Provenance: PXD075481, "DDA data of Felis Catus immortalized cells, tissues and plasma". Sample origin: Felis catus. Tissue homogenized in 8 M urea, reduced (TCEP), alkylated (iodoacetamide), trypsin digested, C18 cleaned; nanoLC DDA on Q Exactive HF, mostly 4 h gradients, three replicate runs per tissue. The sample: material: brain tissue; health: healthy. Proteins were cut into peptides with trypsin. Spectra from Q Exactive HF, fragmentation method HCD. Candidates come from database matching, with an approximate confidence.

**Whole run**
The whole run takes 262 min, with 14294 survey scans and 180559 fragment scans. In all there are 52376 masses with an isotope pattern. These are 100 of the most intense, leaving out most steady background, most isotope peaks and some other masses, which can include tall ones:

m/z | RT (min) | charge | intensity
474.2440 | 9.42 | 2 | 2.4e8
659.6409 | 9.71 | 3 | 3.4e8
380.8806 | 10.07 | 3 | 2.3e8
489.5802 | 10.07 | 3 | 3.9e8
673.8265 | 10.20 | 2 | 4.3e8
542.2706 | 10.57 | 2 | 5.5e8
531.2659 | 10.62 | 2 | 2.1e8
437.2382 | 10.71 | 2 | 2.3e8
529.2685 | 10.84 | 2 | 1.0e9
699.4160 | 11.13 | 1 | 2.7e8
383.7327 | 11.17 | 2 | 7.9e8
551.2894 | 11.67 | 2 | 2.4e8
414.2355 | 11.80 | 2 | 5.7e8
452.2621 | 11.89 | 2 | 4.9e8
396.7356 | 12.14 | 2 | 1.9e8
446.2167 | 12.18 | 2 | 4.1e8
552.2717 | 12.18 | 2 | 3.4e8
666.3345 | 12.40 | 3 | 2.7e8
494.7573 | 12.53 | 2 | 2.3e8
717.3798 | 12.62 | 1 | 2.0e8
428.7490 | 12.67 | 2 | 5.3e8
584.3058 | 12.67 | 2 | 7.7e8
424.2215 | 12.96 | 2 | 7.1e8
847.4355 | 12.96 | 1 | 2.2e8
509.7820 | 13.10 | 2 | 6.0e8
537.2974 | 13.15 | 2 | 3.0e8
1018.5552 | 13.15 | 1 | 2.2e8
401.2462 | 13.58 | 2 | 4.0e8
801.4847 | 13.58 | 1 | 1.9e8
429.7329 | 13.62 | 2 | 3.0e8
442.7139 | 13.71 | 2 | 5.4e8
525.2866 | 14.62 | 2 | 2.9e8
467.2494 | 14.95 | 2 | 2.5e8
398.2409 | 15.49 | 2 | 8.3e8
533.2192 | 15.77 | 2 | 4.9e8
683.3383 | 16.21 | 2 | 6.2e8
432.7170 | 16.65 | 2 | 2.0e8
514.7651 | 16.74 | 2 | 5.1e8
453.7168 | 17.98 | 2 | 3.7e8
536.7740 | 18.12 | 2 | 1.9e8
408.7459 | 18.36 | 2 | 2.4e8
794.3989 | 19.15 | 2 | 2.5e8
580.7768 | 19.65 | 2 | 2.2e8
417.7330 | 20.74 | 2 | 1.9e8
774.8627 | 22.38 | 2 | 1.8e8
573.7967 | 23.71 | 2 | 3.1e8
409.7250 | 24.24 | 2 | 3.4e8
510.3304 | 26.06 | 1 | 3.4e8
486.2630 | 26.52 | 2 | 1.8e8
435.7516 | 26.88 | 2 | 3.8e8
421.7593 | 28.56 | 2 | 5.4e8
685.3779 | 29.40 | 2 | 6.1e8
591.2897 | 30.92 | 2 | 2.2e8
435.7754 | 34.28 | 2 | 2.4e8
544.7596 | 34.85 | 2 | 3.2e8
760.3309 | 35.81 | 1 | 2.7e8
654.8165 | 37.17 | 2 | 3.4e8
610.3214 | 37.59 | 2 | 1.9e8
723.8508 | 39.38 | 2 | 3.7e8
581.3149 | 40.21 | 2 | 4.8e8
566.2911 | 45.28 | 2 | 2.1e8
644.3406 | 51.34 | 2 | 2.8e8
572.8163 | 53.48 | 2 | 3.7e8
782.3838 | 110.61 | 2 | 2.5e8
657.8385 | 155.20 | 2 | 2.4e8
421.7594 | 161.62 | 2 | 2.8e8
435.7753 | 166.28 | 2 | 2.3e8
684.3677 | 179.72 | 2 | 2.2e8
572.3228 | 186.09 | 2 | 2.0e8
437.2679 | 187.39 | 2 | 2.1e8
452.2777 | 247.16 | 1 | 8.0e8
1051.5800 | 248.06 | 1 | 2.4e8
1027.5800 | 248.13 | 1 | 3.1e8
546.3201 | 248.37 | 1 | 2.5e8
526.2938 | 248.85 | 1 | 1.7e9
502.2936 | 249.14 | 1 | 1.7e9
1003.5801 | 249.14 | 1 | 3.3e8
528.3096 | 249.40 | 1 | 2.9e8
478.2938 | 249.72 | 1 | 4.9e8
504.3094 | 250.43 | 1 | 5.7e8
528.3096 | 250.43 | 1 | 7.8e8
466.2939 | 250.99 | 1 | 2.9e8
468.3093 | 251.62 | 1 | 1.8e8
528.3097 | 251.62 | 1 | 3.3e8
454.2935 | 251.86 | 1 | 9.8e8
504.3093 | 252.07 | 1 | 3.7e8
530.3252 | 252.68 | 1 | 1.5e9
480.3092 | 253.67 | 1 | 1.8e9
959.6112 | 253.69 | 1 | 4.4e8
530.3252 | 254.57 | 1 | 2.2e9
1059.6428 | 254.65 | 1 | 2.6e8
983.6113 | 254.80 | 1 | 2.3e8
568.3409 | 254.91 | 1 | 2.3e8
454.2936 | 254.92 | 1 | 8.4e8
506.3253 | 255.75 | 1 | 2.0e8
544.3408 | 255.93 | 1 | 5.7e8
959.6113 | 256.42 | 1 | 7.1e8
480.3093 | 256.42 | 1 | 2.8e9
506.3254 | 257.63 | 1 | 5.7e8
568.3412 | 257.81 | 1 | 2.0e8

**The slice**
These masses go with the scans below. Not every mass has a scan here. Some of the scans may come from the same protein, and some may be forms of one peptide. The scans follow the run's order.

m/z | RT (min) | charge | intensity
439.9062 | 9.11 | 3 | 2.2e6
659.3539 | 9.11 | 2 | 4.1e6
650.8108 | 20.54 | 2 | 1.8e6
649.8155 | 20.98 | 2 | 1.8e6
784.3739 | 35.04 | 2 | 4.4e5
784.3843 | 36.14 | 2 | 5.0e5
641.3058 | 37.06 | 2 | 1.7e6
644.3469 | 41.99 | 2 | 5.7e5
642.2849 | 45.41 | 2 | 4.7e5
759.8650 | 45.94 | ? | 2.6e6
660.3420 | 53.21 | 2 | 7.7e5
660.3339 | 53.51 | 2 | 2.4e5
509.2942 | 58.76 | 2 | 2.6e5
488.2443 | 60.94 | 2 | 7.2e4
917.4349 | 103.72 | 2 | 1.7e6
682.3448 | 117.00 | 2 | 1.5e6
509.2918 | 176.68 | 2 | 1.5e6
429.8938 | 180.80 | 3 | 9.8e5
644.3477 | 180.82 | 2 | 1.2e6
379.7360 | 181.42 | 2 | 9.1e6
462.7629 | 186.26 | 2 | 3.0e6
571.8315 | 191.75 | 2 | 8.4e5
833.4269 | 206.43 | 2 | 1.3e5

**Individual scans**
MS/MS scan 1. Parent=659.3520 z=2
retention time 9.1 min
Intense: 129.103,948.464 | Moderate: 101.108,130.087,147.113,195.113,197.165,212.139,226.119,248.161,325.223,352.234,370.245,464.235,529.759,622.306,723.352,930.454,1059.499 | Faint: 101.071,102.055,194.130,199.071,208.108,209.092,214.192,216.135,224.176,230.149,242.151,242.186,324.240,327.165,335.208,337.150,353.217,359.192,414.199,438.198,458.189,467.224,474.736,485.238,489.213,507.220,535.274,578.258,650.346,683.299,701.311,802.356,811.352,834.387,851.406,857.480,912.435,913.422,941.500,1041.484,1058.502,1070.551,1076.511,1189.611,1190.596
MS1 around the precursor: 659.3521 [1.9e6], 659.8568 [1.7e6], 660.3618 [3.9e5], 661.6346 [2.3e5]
Peptide: KIQPQTSASETK
How sure: secure, 99%
Protein: Peroxiredoxin-like 2A (PRXL2A, A0ABI7Z931)
Ions assigned: 101.071 [Imm-Q], 101.108 [a1], 102.055 [Imm-E], 129.103 [y1-H2O], 130.087 [y1-NH3], 147.113 [y1], 214.192 [a2], 224.176 [b2-H2O], 226.119 [QP internal], 230.149 [y2-H2O], 242.151 [IQ internal], 242.186 [b2], 248.161 [y2], 327.165 [PQT internal], 352.234 [b3-H2O], 353.217 [b3-NH3], 359.192 [y3-H2O], 370.245 [b3], 414.199 [PQTS internal], 464.235 [y4], 474.736 [y9++], 485.238 [PQTSA internal], 529.759 [y10-H2O++], 535.274 [y5], 622.306 [y6], 650.346 [precursor-H2O++], 723.352 [y7], 834.387 [y8-NH3], 851.406 [y8], 930.454 [y9-H2O], 941.500 [b9], 948.464 [y9], 1058.502 [y10-H2O], 1059.499 [y10-NH3], 1070.551 [b10], 1076.511 [y10], 1189.611 [y11]

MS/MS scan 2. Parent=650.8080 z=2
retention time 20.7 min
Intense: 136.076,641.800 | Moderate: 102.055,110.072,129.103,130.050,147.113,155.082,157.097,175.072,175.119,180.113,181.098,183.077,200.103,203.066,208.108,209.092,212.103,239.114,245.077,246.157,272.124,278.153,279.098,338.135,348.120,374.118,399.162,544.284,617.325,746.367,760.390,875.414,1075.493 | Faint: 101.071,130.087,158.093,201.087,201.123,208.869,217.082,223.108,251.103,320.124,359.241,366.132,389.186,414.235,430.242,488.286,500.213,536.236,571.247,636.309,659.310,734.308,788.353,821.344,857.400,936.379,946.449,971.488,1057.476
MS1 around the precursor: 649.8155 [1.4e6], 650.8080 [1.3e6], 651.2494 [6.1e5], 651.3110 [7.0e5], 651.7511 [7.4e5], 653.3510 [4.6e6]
Peptide: QPEAEEEELAR
How sure: secure, 99%
Protein: AP-3 complex subunit delta domain-containing protein (AP3D1, A0ABI8AS10)
Ions assigned: 101.071 [a1], 102.055 [Imm-E], 158.093 [y1-NH3], 175.119 [y1], 208.108 [b2-H2O], 209.092 [b2-NH3], 246.157 [y2], 338.135 [b3-NH3], 359.241 [y3], 488.286 [y4], 617.325 [y5], 641.800 [precursor-H2O++], 746.367 [y6], 857.400 [y7-H2O], 875.414 [y7], 946.449 [y8], 1057.476 [y9-H2O], 1075.493 [y9]

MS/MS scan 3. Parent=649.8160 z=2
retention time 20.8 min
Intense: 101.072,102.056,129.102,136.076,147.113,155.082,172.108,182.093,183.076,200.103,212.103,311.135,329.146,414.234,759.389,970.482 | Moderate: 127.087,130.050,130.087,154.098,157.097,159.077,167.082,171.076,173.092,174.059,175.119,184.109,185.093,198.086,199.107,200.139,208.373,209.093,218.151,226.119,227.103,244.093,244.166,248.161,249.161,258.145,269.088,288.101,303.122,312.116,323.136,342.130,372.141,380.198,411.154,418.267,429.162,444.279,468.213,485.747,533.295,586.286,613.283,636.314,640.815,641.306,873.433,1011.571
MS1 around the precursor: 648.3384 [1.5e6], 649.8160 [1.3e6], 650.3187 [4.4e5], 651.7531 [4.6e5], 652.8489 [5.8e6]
Peptide: QAEPNPEDSLAK
How sure: secure, 99%
Protein: Protein VAC14 homolog (VAC14, A0ABI7WB28)
Ions assigned: 101.072 [a1], 102.056 [Imm-E], 129.102 [y1-H2O], 130.087 [y1-NH3], 147.113 [y1], 172.108 [a2], 182.093 [b2-H2O], 183.076 [b2-NH3], 184.109 [PN-CO internal], 199.107 [EP-CO internal], 200.103 [b2], 200.139 [y2-H2O], 209.093 [EP-H2O internal], 212.103 [PN internal], 218.151 [y2], 227.103 [EP internal], 311.135 [b3-H2O], 312.116 [b3-NH3], 329.146 [b3], 342.130 [PED internal], 380.198 [y7++], 418.267 [y4], 429.162 [PEDS internal], 485.747 [y9++], 533.295 [y5], 613.283 [PEDSLA internal], 640.815 [precursor-H2O++], 641.306 [precursor-NH3++], 759.389 [y7], 873.433 [y8], 970.482 [y9]

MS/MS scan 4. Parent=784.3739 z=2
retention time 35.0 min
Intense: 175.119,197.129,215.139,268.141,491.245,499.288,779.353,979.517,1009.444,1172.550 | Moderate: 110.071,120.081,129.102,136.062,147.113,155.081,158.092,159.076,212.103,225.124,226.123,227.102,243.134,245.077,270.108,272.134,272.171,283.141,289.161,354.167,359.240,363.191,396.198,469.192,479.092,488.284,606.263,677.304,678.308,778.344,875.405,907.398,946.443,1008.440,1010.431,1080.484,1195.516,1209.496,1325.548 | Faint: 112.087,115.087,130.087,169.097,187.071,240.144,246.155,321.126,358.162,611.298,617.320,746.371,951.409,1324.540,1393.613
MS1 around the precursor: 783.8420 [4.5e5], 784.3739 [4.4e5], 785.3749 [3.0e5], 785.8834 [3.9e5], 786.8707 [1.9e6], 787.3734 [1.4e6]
Against scan 2, this peptide measures about 267.13 Da heavier. The peaks in common include that scan's y1, y2, y3, y4, y5, y6, y7 and y8.
Peptide: [-17.0265]-QRQPEAEEEELAR
How sure: secure, 99%
Protein: AP-3 complex subunit delta domain-containing protein (AP3D1, A0ABI8AS10)
Ions assigned: 112.087 [Imm-R-NH3], 158.092 [y1-NH3], 175.119 [y1], 240.144 [a2], 246.155 [y2], 268.141 [b2], 359.240 [y3], 396.198 [b3], 488.284 [y4], 617.320 [y5], 746.371 [y6], 875.405 [y7], 946.443 [y8], 951.409 [b8], 1172.550 [y10], 1209.496 [b10], 1393.613 [b12]
Further peaks fit a co-eluting peptide: ELEDATETADAMNR, charge 2, m/z 783.34; its peaks: 243.134 [b2], 289.161 [y2], 606.263 [y5], 677.304 [y6], 778.344 [y7], 1008.440 [y9]

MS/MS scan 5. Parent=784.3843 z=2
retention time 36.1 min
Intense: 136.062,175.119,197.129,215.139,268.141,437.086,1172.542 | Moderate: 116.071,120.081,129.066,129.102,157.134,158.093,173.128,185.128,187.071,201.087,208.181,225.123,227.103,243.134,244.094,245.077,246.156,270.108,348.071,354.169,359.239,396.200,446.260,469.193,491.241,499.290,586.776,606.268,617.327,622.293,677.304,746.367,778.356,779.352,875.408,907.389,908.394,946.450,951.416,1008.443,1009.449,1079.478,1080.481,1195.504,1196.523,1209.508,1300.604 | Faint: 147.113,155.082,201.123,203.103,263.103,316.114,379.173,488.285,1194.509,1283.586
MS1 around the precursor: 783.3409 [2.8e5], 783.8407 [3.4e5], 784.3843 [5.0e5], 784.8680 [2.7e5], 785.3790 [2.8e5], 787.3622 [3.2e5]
The same precursor as scan 4. Shared peaks include scan 4's y2, y3, y4, y5, y6, y7, y8 and y10.
Peptide: [-17.0265]-QRQPEAEEEELAR
How sure: probable, 90%
Protein: AP-3 complex subunit delta domain-containing protein (AP3D1, A0ABI8AS10)
Ions assigned: 158.093 [y1-NH3], 175.119 [y1], 246.156 [y2], 268.141 [b2], 359.239 [y3], 379.173 [b3-NH3], 396.200 [b3], 488.285 [y4], 586.776 [y10++], 617.327 [y5], 622.293 [b5], 746.367 [y6], 875.408 [y7], 946.450 [y8], 951.416 [b8], 1172.542 [y10], 1209.508 [b10], 1283.586 [y11-NH3], 1300.604 [y11]
Further peaks fit a co-eluting peptide: ELEDATETADAMNR, charge 2, m/z 783.34; its peaks: 243.134 [b2], 491.241 [y4], 606.268 [y5], 677.304 [y6], 778.356 [y7], 907.389 [y8], 1008.443 [y9], 1079.478 [y10], 1194.509 [y11]

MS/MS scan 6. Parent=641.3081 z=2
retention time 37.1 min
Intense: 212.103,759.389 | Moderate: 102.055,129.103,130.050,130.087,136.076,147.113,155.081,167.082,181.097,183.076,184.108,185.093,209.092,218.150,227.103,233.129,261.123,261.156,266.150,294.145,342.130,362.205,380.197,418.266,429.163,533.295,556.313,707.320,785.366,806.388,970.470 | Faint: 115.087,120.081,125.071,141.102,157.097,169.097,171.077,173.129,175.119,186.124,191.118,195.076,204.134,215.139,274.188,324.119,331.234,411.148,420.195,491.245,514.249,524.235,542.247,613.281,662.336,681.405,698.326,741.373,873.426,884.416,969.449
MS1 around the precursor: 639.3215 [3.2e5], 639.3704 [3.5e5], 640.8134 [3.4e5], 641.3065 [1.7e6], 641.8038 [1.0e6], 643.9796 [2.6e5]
Relative to scan 3, the neutral mass is about 17.02 Da lighter. Recurring here: scan 3's y1, y2, y4, y5, y7, y7++ and y8.
Peptide: [-17.0265]-QAEPNPEDSLAK
How sure: secure, 99%
Protein: Protein VAC14 homolog (VAC14, A0ABI7WB28)
Ions assigned: 102.055 [Imm-E], 129.103 [y1-H2O], 130.087 [y1-NH3], 147.113 [y1], 155.081 [a2], 183.076 [b2], 218.150 [y2], 324.119 [PED-H2O internal], 331.234 [y3], 342.130 [PED internal], 380.197 [y7++], 418.266 [y4], 429.163 [PEDS internal], 533.295 [y5], 542.247 [PEDSL internal], 613.281 [PEDSLA internal], 662.336 [y6], 741.373 [y7-H2O], 759.389 [y7], 873.426 [y8]

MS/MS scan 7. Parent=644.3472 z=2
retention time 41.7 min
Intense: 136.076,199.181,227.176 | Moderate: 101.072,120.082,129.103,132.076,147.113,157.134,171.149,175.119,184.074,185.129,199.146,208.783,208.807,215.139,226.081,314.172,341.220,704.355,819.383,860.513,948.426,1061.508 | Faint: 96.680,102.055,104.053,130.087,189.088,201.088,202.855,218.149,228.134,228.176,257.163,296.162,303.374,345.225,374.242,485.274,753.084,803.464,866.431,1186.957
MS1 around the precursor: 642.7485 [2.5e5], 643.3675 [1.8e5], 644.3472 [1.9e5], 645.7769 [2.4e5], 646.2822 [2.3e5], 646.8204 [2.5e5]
Peptide: ILIEDSDQNLK
How sure: probable, 95%
Protein: AP-3 complex subunit delta domain-containing protein (AP3D1, A0ABI8AS10)
Ions assigned: 101.072 [Imm-Q], 102.055 [Imm-E], 129.103 [y1-H2O], 130.087 [y1-NH3], 147.113 [y1], 199.181 [a2], 227.176 [b2], 228.134 [NL internal], 374.242 [y3], 485.274 [y4-NH3], 704.355 [y6], 819.383 [y7], 948.426 [y8], 1061.508 [y9]

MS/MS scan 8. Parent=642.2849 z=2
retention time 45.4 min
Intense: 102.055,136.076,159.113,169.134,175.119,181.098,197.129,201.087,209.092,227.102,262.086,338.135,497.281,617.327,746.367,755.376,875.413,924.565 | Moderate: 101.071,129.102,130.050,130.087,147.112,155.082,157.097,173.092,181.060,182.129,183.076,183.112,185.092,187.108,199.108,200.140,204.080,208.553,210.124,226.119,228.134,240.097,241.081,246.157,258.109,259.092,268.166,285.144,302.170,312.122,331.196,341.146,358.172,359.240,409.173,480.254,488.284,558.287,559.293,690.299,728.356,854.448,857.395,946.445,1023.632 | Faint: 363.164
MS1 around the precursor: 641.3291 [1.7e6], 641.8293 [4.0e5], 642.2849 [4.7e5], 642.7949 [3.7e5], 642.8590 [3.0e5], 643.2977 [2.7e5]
Relative to scan 2, the neutral mass is about 17.05 Da lighter. Shared peaks include scan 2's y1, y2, y3, y4, y5, y6, y7 and y8.
Peptide: [-17.0265]-QPEAEEEELAR
How sure: secure, 99%
Protein: AP-3 complex subunit delta domain-containing protein (AP3D1, A0ABI8AS10)
Ions assigned: 101.071 [Imm-Q], 102.055 [Imm-E], 175.119 [y1], 181.098 [a2], 209.092 [b2], 246.157 [y2], 338.135 [b3], 359.240 [y3], 409.173 [b4], 488.284 [y4], 617.327 [y5], 728.356 [y6-H2O], 746.367 [y6], 857.395 [y7-H2O], 875.413 [y7], 946.445 [y8]

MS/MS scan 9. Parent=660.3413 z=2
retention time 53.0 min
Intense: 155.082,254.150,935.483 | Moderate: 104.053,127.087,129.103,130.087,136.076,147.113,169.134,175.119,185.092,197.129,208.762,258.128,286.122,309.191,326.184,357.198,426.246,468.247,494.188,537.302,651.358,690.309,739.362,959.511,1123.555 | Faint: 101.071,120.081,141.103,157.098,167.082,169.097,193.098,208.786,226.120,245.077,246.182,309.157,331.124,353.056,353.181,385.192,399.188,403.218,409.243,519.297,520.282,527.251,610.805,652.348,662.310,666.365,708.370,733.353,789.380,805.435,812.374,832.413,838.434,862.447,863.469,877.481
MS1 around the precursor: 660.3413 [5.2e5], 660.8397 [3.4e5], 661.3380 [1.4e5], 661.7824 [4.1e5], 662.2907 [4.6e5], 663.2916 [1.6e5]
Peptide: VPGMPVSDQYVK
How sure: secure, 99%
Protein: AP-3 complex subunit delta domain-containing protein (AP3D1, A0ABI8AS10)
Ions assigned: 101.071 [Imm-Q], 104.053 [Imm-M], 127.087 [PG-CO internal], 129.103 [y1-H2O], 130.087 [y1-NH3], 136.076 [Imm-Y], 147.113 [y1], 155.082 [PG internal], 169.134 [a2], 197.129 [b2], 246.182 [y2], 254.150 [b3], 286.122 [PGM internal], 331.124 [SDQ internal], 357.198 [a4], 385.192 [b4], 399.188 [PVSD internal], 409.243 [y3], 468.247 [y8++], 494.188 [SDQY internal], 520.282 [y4-NH3], 537.302 [y4], 610.805 [y11++], 690.309 [PVSDQY internal], 739.362 [y6], 838.434 [y7], 935.483 [y8], 1123.555 [y10]
Further peaks fit a co-eluting peptide: SPSPSPLPSPAPGPGPGAPGPR, charge 3, m/z 659.68; its peaks: 175.119 [y1], 185.092 [b2], 426.246 [y4], 651.358 [y7], 805.435 [y9], 959.511 [y11]

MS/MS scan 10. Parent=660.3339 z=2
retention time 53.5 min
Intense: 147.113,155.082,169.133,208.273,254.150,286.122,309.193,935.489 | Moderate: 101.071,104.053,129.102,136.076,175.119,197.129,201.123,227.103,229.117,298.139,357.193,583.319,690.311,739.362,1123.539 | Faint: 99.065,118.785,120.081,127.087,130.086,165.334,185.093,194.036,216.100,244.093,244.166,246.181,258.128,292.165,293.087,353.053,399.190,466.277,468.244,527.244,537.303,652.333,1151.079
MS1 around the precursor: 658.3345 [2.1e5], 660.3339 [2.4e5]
The same precursor as scan 9 and at about the same time. Recurring here: that scan's b3, y1, y2, y4, y6, y8, y8++ and y10.
Peptide: VPGMPVSDQYVK
How sure: secure, 99%
Protein: AP-3 complex subunit delta domain-containing protein (AP3D1, A0ABI8AS10)
Ions assigned: 101.071 [Imm-Q], 104.053 [Imm-M], 127.087 [PG-CO internal], 129.102 [y1-H2O], 130.086 [y1-NH3], 136.076 [Imm-Y], 147.113 [y1], 155.082 [PG internal], 169.133 [a2], 197.129 [b2], 244.093 [DQ internal], 246.181 [y2], 254.150 [b3], 286.122 [PGM internal], 399.190 [PVSD internal], 468.244 [y8++], 527.244 [PVSDQ internal], 537.303 [y4], 652.333 [y5], 690.311 [PVSDQY internal], 739.362 [y6], 935.489 [y8], 1123.539 [y10]

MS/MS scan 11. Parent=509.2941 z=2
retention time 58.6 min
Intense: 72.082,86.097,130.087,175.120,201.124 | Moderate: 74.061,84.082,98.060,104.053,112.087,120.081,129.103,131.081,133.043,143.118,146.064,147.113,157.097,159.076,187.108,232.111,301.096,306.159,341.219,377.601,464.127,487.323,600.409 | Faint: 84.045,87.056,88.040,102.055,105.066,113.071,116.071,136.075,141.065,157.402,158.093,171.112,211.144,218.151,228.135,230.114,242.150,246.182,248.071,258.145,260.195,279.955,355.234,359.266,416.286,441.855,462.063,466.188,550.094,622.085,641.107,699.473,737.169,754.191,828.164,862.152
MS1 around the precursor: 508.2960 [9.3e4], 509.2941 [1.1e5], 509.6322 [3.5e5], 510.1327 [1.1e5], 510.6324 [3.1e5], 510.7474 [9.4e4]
Peptide: ASC[+57.0215]VLQLVK
How sure: secure, 99%
Protein: AP-3 complex subunit delta domain-containing protein (AP3D1, A0ABI8AS10)
Ions assigned: 72.082 [Imm-V], 84.045 [Imm-Q-NH3], 84.082 [Imm-K-NH3], 86.097 [Imm-L/I], 129.103 [y1-H2O], 130.087 [y1-NH3], 131.081 [a2], 133.043 [Imm-C(cam)], 141.065 [b2-H2O], 147.113 [y1], 159.076 [b2], 246.182 [y2], 301.096 [b3-H2O], 341.219 [VLQ internal], 355.234 [LQL internal], 359.266 [y3], 487.323 [y4], 600.409 [y5], 699.473 [y6]

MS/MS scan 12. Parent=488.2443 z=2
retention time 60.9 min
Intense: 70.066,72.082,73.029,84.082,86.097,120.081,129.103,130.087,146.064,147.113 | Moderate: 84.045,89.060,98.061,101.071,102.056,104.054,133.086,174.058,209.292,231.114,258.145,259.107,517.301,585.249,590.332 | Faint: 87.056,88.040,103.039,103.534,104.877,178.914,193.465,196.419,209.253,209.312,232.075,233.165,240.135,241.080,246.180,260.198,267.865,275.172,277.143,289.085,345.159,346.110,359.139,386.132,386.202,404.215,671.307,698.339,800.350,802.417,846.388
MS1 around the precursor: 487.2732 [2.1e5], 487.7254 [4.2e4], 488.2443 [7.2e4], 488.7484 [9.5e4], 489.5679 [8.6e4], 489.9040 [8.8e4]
Peptide: [+42.0106]-MDGIIEQK
How sure: secure, 99%
Protein: Synapse differentiation-inducing gene protein 1 (SYNDIG1, A0ABI7VVQ6)
Ions assigned: 84.045 [Imm-E-H2O], 84.082 [Imm-K-NH3], 86.097 [Imm-L/I], 88.040 [Imm-D], 101.071 [Imm-Q], 102.056 [Imm-E], 104.054 [Imm-M], 129.103 [y1-H2O], 130.087 [y1-NH3], 146.064 [a1], 147.113 [y1], 174.058 [b1], 258.145 [y2-NH3], 275.172 [y2], 289.085 [b2], 346.110 [b3], 386.202 [y3-H2O], 404.215 [y3], 517.301 [y4]

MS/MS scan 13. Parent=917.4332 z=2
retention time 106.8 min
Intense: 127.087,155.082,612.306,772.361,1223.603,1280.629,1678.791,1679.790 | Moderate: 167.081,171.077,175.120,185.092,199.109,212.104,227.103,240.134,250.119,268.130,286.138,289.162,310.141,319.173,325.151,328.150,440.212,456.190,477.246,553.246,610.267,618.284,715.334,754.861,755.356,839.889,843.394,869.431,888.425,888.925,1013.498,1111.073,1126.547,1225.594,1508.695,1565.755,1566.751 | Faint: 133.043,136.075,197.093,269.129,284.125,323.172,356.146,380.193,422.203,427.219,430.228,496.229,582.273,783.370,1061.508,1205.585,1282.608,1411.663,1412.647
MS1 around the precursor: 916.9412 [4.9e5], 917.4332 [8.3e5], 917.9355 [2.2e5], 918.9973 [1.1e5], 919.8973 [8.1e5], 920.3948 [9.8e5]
Peptide: no reliable match

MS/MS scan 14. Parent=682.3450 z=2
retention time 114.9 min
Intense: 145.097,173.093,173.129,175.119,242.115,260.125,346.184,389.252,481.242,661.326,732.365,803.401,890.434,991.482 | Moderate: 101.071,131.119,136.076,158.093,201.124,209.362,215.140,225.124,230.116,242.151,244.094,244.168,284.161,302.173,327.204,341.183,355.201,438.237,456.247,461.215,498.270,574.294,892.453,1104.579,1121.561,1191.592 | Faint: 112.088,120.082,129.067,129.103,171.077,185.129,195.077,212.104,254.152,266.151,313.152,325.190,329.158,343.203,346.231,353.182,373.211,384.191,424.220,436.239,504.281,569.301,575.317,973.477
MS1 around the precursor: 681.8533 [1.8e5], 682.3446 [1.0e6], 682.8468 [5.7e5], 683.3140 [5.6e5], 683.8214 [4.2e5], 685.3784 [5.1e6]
Peptide: TASLTSAASIDGNR
How sure: secure, 99%
Protein: NDRG family member 2 (NDRG2, A0ABI7XYB5)
Ions assigned: 112.088 [Imm-R-NH3], 145.097 [a2], 158.093 [y1-NH3], 173.093 [b2], 173.129 [SL-CO internal], 175.119 [y1], 201.124 [SL internal], 212.104 [SAA-H2O internal], 215.140 [LT internal], 230.116 [SAA internal], 242.115 [b3-H2O], 260.125 [b3], 284.161 [SLT-H2O internal], 302.173 [SLT internal], 329.158 [y3-NH3], 346.184 [y3], 355.201 [b4-H2O], 373.211 [b4], 456.247 [b5-H2O], 461.215 [y4], 574.294 [y5], 661.326 [y6], 732.365 [y7], 803.401 [y8], 890.434 [y9], 973.477 [y10-H2O], 991.482 [y10], 1191.592 [y12]

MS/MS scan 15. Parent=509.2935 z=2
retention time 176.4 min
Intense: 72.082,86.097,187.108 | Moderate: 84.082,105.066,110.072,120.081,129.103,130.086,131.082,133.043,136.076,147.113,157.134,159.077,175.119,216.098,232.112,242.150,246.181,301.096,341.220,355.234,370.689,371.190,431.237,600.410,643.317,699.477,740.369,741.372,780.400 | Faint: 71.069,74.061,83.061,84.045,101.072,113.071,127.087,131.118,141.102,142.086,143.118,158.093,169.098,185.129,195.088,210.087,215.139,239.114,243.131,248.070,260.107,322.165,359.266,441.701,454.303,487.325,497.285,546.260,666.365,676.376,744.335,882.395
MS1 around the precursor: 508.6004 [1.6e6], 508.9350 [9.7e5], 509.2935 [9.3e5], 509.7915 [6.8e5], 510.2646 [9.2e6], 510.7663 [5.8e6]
The same precursor as scan 11, but 118 min later. Shared peaks include scan 11's b2, y1, y2, y3, y4, y5 and y6.
Peptide: ASC[+57.0215]VLQLVK
How sure: secure, 99%
Protein: AP-3 complex subunit delta domain-containing protein (AP3D1, A0ABI8AS10)
Ions assigned: 72.082 [Imm-V], 84.045 [Imm-Q-NH3], 84.082 [Imm-K-NH3], 86.097 [Imm-L/I], 101.072 [Imm-Q], 129.103 [y1-H2O], 130.086 [y1-NH3], 131.082 [a2], 133.043 [Imm-C(cam)], 147.113 [y1], 159.077 [b2], 246.181 [y2], 301.096 [b3-H2O], 341.220 [VLQ internal], 355.234 [LQL internal], 359.266 [y3], 454.303 [VLQL internal], 487.325 [y4], 600.410 [y5], 699.477 [y6]

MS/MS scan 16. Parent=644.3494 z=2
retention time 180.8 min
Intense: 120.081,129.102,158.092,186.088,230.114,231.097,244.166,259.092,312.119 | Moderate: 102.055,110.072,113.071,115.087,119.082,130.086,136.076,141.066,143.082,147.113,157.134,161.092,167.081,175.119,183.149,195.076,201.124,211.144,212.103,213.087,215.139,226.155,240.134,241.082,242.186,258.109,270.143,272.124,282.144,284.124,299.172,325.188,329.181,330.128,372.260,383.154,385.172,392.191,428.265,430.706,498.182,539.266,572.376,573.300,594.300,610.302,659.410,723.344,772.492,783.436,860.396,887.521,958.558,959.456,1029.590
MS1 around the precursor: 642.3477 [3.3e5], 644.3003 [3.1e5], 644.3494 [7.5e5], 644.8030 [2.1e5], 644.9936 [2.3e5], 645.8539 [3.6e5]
Peptide: EEAADLSSLKPK
How sure: secure, 99%
Protein: Peroxiredoxin-like 2A (PRXL2A, A0ABI7Z931)
Ions assigned: 102.055 [a1], 129.102 [y1-H2O], 130.086 [y1-NH3], 147.113 [y1], 226.155 [y2-H2O], 231.097 [a2], 241.082 [b2-H2O], 244.166 [y2], 258.109 [AAD internal], 259.092 [b2], 272.124 [EAA internal], 312.119 [b3-H2O], 330.128 [b3], 372.260 [y3], 383.154 [b4-H2O], 498.182 [b5-H2O], 572.376 [y5], 659.410 [y6], 772.492 [y7], 887.521 [y8], 958.558 [y9], 1029.590 [y10]
Further peaks fit a co-eluting peptide: TQVVHESFQGR, charge 2, m/z 644.33; its peaks: 175.119 [y1], 230.114 [b2], 329.181 [b3], 594.300 [y5], 723.344 [y6], 860.396 [y7]

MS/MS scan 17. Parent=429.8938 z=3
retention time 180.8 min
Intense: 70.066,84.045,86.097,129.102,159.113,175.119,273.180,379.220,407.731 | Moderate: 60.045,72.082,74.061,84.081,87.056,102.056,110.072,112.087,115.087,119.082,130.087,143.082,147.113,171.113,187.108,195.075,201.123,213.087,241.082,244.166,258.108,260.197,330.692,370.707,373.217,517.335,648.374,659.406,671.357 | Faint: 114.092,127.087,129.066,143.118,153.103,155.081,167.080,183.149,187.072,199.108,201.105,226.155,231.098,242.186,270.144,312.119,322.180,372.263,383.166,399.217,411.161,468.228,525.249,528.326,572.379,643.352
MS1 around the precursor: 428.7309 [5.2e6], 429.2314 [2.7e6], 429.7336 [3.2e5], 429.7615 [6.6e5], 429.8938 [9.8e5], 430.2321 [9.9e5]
The same neutral mass as scan 16, in a different charge state and at about the same time. The peaks in common include scan 16's y1, y2, y3, y5 and y6.
Peptide: EEAADLSSLKPK
How sure: probable, 90%
Protein: Peroxiredoxin-like 2A (PRXL2A, A0ABI7Z931)
Ions assigned: 60.045 [Imm-S], 70.066 [Imm-P], 74.061 [y1++], 84.045 [Imm-E-H2O], 84.081 [Imm-K-NH3], 86.097 [Imm-L/I], 102.056 [a1], 129.102 [y1-H2O], 130.087 [y1-NH3], 147.113 [y1], 226.155 [y2-H2O], 231.098 [a2], 241.082 [b2-H2O], 244.166 [y2], 258.108 [AAD internal], 312.119 [b3-H2O], 372.263 [y3], 572.379 [y5], 659.406 [y6]

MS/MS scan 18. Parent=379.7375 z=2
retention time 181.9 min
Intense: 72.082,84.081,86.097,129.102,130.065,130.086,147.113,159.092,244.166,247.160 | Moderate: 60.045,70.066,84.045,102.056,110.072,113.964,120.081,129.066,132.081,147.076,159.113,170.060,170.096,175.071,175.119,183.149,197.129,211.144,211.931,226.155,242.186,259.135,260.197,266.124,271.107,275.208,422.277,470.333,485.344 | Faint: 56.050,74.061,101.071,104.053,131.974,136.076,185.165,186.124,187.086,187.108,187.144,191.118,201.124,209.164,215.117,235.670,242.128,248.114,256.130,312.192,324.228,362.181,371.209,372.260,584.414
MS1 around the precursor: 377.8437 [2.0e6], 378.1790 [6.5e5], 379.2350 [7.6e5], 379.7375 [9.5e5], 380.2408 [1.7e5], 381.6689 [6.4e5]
Peptide: SSVLKPK
How sure: probable, 90%
Protein: SPARC like 1 (SPARCL1, A0ABI7YN95)
Ions assigned: 60.045 [a1], 70.066 [Imm-P], 72.082 [Imm-V], 84.081 [Imm-K-NH3], 86.097 [Imm-L/I], 129.102 [y1-H2O], 130.086 [y1-NH3], 147.076 [a2], 147.113 [y1], 175.071 [b2], 226.155 [y2-H2O], 244.166 [y2], 256.130 [b3-H2O], 372.260 [y3], 485.344 [y4], 584.414 [y5]

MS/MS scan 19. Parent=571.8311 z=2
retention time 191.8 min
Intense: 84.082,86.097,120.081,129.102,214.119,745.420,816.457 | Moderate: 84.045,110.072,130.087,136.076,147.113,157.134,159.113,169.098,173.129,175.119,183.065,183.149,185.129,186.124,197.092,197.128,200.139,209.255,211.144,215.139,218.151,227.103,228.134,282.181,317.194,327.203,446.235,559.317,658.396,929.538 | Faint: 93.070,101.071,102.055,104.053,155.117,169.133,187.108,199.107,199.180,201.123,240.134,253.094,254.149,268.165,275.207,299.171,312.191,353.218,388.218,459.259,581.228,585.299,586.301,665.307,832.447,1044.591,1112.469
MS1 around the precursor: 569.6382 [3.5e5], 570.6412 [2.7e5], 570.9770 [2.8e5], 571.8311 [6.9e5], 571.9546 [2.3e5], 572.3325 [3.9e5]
Peptide: VNLASVLEAAR
How sure: secure, 99%
Protein: Peroxiredoxin-like 2A (PRXL2A, A0ABI7Z931)
Ions assigned: 84.045 [Imm-E-H2O], 86.097 [Imm-L/I], 102.055 [Imm-E], 157.134 [LA-CO internal], 159.113 [SV-CO internal], 169.098 [SV-H2O internal], 175.119 [y1], 185.129 [LA internal], 186.124 [a2], 187.108 [SV internal], 197.092 [b2-NH3], 200.139 [NL-CO internal], 214.119 [b2], 228.134 [NL internal], 299.171 [NLA internal], 317.194 [y3], 327.203 [b3], 446.235 [y4], 559.317 [y5], 658.396 [y6], 745.420 [y7], 816.457 [y8], 929.538 [y9]

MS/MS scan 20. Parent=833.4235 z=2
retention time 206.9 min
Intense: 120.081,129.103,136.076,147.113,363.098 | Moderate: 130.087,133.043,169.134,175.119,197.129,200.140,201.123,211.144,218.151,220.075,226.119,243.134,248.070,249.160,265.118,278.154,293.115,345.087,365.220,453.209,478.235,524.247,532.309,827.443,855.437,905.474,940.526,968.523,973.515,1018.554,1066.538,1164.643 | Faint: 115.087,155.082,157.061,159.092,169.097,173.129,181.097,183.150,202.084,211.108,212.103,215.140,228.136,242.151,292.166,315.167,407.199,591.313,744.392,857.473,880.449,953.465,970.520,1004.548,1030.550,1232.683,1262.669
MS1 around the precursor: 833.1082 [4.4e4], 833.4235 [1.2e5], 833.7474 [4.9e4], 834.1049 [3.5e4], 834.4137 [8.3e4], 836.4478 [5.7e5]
Peptide: C[+57.0215]SDATLLSNLLAEMK
How sure: secure, 99%
Protein: AP-3 complex subunit delta domain-containing protein (AP3D1, A0ABI8AS10)
Ions assigned: 129.103 [y1-H2O], 130.087 [y1-NH3], 133.043 [a1], 147.113 [y1], 220.075 [a2], 248.070 [b2], 278.154 [y2], 315.167 [LSN internal], 345.087 [b3-H2O], 363.098 [b3], 407.199 [y3], 478.235 [y4], 591.313 [y5], 744.392 [y14-H2O++], 905.474 [y8], 1018.554 [y9], 1232.683 [y11]

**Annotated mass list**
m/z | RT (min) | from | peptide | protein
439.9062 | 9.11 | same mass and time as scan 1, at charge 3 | KIQPQTSASETK | PRXL2A
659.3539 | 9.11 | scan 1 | KIQPQTSASETK | PRXL2A
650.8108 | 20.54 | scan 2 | QPEAEEEELAR | AP3D1
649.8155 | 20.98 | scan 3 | QAEPNPEDSLAK | VAC14
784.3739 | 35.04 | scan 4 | [-17.0265]-QRQPEAEEEELAR | AP3D1
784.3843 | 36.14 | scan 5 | [-17.0265]-QRQPEAEEEELAR | AP3D1
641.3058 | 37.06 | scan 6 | [-17.0265]-QAEPNPEDSLAK | VAC14
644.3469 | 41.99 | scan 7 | ILIEDSDQNLK | AP3D1
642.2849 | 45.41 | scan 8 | [-17.0265]-QPEAEEEELAR | AP3D1
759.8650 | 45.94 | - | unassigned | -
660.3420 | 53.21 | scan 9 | VPGMPVSDQYVK | AP3D1
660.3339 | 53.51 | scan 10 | VPGMPVSDQYVK | AP3D1
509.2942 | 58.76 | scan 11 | ASC[+57.0215]VLQLVK | AP3D1
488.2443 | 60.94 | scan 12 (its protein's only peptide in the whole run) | [+42.0106]-MDGIIEQK | SYNDIG1 (rests on one peptide)
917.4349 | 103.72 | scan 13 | unassigned | -
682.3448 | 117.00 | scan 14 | TASLTSAASIDGNR | NDRG2
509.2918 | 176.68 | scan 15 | ASC[+57.0215]VLQLVK | AP3D1
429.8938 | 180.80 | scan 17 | EEAADLSSLKPK | PRXL2A
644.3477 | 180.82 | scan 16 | EEAADLSSLKPK | PRXL2A
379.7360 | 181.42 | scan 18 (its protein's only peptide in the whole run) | SSVLKPK | SPARCL1 (rests on one peptide)
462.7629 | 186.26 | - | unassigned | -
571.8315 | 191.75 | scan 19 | VNLASVLEAAR | PRXL2A
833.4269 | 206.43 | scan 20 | C[+57.0215]SDATLLSNLLAEMK | AP3D1

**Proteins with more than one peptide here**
- Scans 1, 16, 17 and 19: 3 peptides of Peroxiredoxin-like 2A (PRXL2A, A0ABI7Z931). These scans cover residues 144-155 and 261-283 of its 283 residues.
- Scans 2, 4, 5, 7, 8, 9, 10, 11, 15 and 20: 6 peptides of AP-3 complex subunit delta domain-containing protein (AP3D1, A0ABI8AS10). These scans cover residues 310-320, 572-580, 655-667, 715-726 and 1196-1210 of its 1216 residues.